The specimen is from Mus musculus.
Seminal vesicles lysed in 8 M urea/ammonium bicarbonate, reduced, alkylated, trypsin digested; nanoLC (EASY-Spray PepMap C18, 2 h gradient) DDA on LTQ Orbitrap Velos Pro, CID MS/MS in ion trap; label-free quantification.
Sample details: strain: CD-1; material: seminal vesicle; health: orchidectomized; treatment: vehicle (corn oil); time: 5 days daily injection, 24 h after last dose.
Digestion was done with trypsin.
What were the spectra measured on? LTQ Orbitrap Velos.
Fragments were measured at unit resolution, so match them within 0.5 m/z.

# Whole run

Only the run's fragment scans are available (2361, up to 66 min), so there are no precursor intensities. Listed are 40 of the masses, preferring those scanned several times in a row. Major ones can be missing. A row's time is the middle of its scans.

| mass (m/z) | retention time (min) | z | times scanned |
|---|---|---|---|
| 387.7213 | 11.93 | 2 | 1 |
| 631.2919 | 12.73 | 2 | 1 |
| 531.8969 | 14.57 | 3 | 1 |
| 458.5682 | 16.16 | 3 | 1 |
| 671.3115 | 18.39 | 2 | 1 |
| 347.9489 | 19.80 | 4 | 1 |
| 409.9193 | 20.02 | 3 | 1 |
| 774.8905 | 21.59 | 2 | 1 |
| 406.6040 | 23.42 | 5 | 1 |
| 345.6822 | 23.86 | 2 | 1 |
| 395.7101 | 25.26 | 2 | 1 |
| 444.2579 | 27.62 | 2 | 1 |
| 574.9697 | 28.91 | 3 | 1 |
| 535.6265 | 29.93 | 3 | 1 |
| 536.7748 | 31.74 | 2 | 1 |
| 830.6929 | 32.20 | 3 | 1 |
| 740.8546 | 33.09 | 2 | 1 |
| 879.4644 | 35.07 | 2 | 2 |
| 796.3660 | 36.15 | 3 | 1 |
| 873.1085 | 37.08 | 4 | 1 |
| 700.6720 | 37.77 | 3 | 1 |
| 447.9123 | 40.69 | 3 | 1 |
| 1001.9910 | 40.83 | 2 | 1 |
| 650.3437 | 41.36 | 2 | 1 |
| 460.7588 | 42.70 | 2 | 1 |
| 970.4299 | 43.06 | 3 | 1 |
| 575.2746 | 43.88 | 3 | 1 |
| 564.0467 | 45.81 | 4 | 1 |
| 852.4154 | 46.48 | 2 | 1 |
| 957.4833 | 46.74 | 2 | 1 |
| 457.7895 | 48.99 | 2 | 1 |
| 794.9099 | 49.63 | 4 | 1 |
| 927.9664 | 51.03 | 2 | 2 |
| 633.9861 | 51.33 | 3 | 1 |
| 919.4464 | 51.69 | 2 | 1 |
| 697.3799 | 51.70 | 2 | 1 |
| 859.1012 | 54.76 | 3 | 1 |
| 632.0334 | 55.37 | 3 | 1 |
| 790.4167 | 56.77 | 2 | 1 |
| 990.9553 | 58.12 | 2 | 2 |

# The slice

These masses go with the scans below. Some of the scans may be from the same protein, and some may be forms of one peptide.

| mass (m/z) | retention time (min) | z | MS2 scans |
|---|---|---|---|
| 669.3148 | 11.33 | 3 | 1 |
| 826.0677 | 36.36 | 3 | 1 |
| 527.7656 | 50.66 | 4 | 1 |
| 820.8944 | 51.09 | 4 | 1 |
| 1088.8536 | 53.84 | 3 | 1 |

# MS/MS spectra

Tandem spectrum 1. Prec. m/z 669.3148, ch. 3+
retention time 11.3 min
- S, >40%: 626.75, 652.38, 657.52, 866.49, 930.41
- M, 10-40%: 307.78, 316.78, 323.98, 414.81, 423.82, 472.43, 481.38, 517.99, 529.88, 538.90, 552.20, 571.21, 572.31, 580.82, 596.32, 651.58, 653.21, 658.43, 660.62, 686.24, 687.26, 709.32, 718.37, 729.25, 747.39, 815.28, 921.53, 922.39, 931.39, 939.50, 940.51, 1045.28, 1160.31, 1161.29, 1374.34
Peak labels: nothing assigned
Candidate: no reliable match

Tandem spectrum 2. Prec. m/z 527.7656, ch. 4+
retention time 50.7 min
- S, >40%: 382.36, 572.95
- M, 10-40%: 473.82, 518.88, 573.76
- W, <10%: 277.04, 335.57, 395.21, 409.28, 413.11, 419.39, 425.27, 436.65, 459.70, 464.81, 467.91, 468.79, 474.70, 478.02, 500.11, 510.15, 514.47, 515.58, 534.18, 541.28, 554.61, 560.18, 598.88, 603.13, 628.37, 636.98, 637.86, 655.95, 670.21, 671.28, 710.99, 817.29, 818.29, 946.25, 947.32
Peak labels: nothing assigned
Candidate: unknown

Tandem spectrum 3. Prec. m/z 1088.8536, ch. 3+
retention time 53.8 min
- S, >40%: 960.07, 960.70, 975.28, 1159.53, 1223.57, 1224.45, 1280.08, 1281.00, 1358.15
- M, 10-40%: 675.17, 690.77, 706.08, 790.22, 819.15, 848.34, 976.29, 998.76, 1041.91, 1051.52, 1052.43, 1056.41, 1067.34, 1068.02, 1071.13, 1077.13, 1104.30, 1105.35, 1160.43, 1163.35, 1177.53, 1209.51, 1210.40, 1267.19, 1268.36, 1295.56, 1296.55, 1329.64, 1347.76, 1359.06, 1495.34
Peak labels: 675.17 y6, 790.22 y7, 975.28 y9, 1104.30 y10, 690.77 y12++, 848.34 y15++, 1051.52 y18++, 1159.53 y20++, 1223.57 y21++, 1280.08 y22++, 1329.64 y23++, 1358.15 y24++, 960.07 y25+++, 706.08 b7, 819.15 b8, 1163.35 b11, 1295.56 b23++, 976.29 y9 iso1, 1105.35 y10 iso1
Candidate: AAEDYGVIKTDMFQTVDLYEGKDMAAVQR
Reliability: very high, 99%
Source protein: Transgelin (Tagln, P37804)

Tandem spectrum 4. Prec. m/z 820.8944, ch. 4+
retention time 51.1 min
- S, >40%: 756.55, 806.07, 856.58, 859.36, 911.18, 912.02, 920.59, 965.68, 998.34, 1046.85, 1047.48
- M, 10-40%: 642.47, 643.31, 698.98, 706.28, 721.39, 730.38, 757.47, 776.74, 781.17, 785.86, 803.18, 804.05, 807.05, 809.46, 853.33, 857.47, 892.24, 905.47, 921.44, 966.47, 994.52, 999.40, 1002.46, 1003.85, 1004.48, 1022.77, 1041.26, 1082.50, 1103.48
Relative to scan 3, this peptide measures about 16.01 Da heavier. Shared peaks include scan 3's b7. Moved by the same mass, divided by the ion's charge: that scan's y12++ to 698.98, y15++ to 856.58, y25+++ to 965.68.
Peak labels: 642.47 y11++, 698.98 y12++, 756.55 y13++, 806.07 y14++, 856.58 y15++, 920.59 y16++, 859.36 y22+++, 911.18 y24+++, 965.68 y25+++, 1003.85 y26+++, 1046.85 y27+++, 706.28 b7, 721.39 b13++, 785.86 b14++, 1103.48 y10-NH3
Candidate: AAEDYGVIKTDMFQTVDLYEGKDM(+15.99)AAVQR
Reliability: high, 90%
Source protein: Transgelin (Tagln, P37804)

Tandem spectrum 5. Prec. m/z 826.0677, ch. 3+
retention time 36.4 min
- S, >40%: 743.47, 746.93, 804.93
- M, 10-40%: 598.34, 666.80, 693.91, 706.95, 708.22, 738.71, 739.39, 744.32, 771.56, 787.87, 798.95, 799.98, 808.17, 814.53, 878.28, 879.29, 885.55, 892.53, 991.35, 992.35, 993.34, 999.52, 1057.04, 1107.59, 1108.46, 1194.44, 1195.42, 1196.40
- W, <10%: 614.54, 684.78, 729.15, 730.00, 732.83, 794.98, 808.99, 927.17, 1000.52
Peak labels: 708.22 y6, 878.28 y8, 991.35 y9, 614.54 y11++, 706.95 y13++, 771.56 y14++, 999.52 y18++, 666.80 y18+++, 1057.04 y19++, 1107.59 y20++, 787.87 y21+++, 693.91 b12++, 743.47 b13++, 799.98 b14++, 684.78 b12-H2O++, 879.29 y8 iso1, 992.35 y9 iso1
Candidate: DFTDSQLQEGKHVIGLQM(+15.99)GSNR
Reliability: high, 90%
Source protein: Transgelin (Tagln, P37804)

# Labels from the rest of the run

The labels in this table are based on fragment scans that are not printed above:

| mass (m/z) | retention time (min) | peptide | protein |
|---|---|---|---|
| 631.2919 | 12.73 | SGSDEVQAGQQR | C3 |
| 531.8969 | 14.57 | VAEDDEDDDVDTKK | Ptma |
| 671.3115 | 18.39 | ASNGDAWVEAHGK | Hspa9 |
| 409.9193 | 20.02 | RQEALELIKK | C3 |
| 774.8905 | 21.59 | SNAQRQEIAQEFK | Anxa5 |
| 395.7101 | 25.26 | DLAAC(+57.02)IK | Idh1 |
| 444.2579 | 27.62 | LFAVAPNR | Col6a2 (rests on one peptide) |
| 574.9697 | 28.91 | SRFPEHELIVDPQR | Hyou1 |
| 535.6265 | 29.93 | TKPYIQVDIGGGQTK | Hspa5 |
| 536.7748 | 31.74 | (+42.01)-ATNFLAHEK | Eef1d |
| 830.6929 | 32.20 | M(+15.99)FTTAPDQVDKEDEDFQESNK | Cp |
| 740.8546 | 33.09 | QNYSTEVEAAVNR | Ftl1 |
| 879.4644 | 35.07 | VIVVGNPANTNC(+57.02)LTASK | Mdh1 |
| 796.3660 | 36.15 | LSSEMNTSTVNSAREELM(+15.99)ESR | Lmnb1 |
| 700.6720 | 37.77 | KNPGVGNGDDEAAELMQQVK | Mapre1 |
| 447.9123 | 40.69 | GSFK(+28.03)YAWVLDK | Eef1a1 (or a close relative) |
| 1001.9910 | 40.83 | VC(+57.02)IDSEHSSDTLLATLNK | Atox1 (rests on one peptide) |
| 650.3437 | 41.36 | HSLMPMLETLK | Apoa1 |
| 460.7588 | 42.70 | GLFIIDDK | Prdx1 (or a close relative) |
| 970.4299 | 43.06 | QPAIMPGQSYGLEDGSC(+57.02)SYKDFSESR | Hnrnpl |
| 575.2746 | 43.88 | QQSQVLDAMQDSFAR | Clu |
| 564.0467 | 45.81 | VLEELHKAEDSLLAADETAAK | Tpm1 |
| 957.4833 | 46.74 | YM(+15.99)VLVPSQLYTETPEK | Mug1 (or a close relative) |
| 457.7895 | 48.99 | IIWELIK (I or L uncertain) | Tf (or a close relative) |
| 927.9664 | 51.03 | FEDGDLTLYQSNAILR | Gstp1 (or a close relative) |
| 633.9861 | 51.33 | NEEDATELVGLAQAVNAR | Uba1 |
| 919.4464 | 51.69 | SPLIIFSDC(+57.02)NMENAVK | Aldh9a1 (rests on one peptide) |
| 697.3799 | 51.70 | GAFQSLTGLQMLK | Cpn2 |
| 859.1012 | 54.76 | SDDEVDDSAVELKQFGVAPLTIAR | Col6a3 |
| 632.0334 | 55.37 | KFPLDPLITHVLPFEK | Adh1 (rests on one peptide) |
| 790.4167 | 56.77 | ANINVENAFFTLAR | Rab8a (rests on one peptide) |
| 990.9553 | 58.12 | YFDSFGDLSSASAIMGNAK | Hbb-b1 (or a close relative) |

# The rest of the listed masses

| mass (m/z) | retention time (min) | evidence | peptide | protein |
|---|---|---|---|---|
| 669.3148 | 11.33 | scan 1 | unlabelled | - |
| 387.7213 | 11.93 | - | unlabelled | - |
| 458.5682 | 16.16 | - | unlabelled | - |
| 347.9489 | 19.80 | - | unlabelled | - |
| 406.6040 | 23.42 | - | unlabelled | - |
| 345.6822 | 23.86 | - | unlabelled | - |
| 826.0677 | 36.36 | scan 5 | DFTDSQLQEGKHVIGLQM(+15.99)GSNR | Tagln |
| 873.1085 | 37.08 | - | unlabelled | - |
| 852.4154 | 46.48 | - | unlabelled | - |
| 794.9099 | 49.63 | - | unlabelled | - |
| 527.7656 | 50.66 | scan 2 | unlabelled | - |
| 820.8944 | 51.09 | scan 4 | AAEDYGVIKTDMFQTVDLYEGKDM(+15.99)AAVQR | Tagln |
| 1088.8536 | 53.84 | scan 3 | AAEDYGVIKTDMFQTVDLYEGKDMAAVQR | Tagln |

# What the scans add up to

- Scans 3, 4 and 5: 2 peptides of Transgelin (Tagln, P37804). These scans cover residues 100-128 and 162-183 of its 201 residues.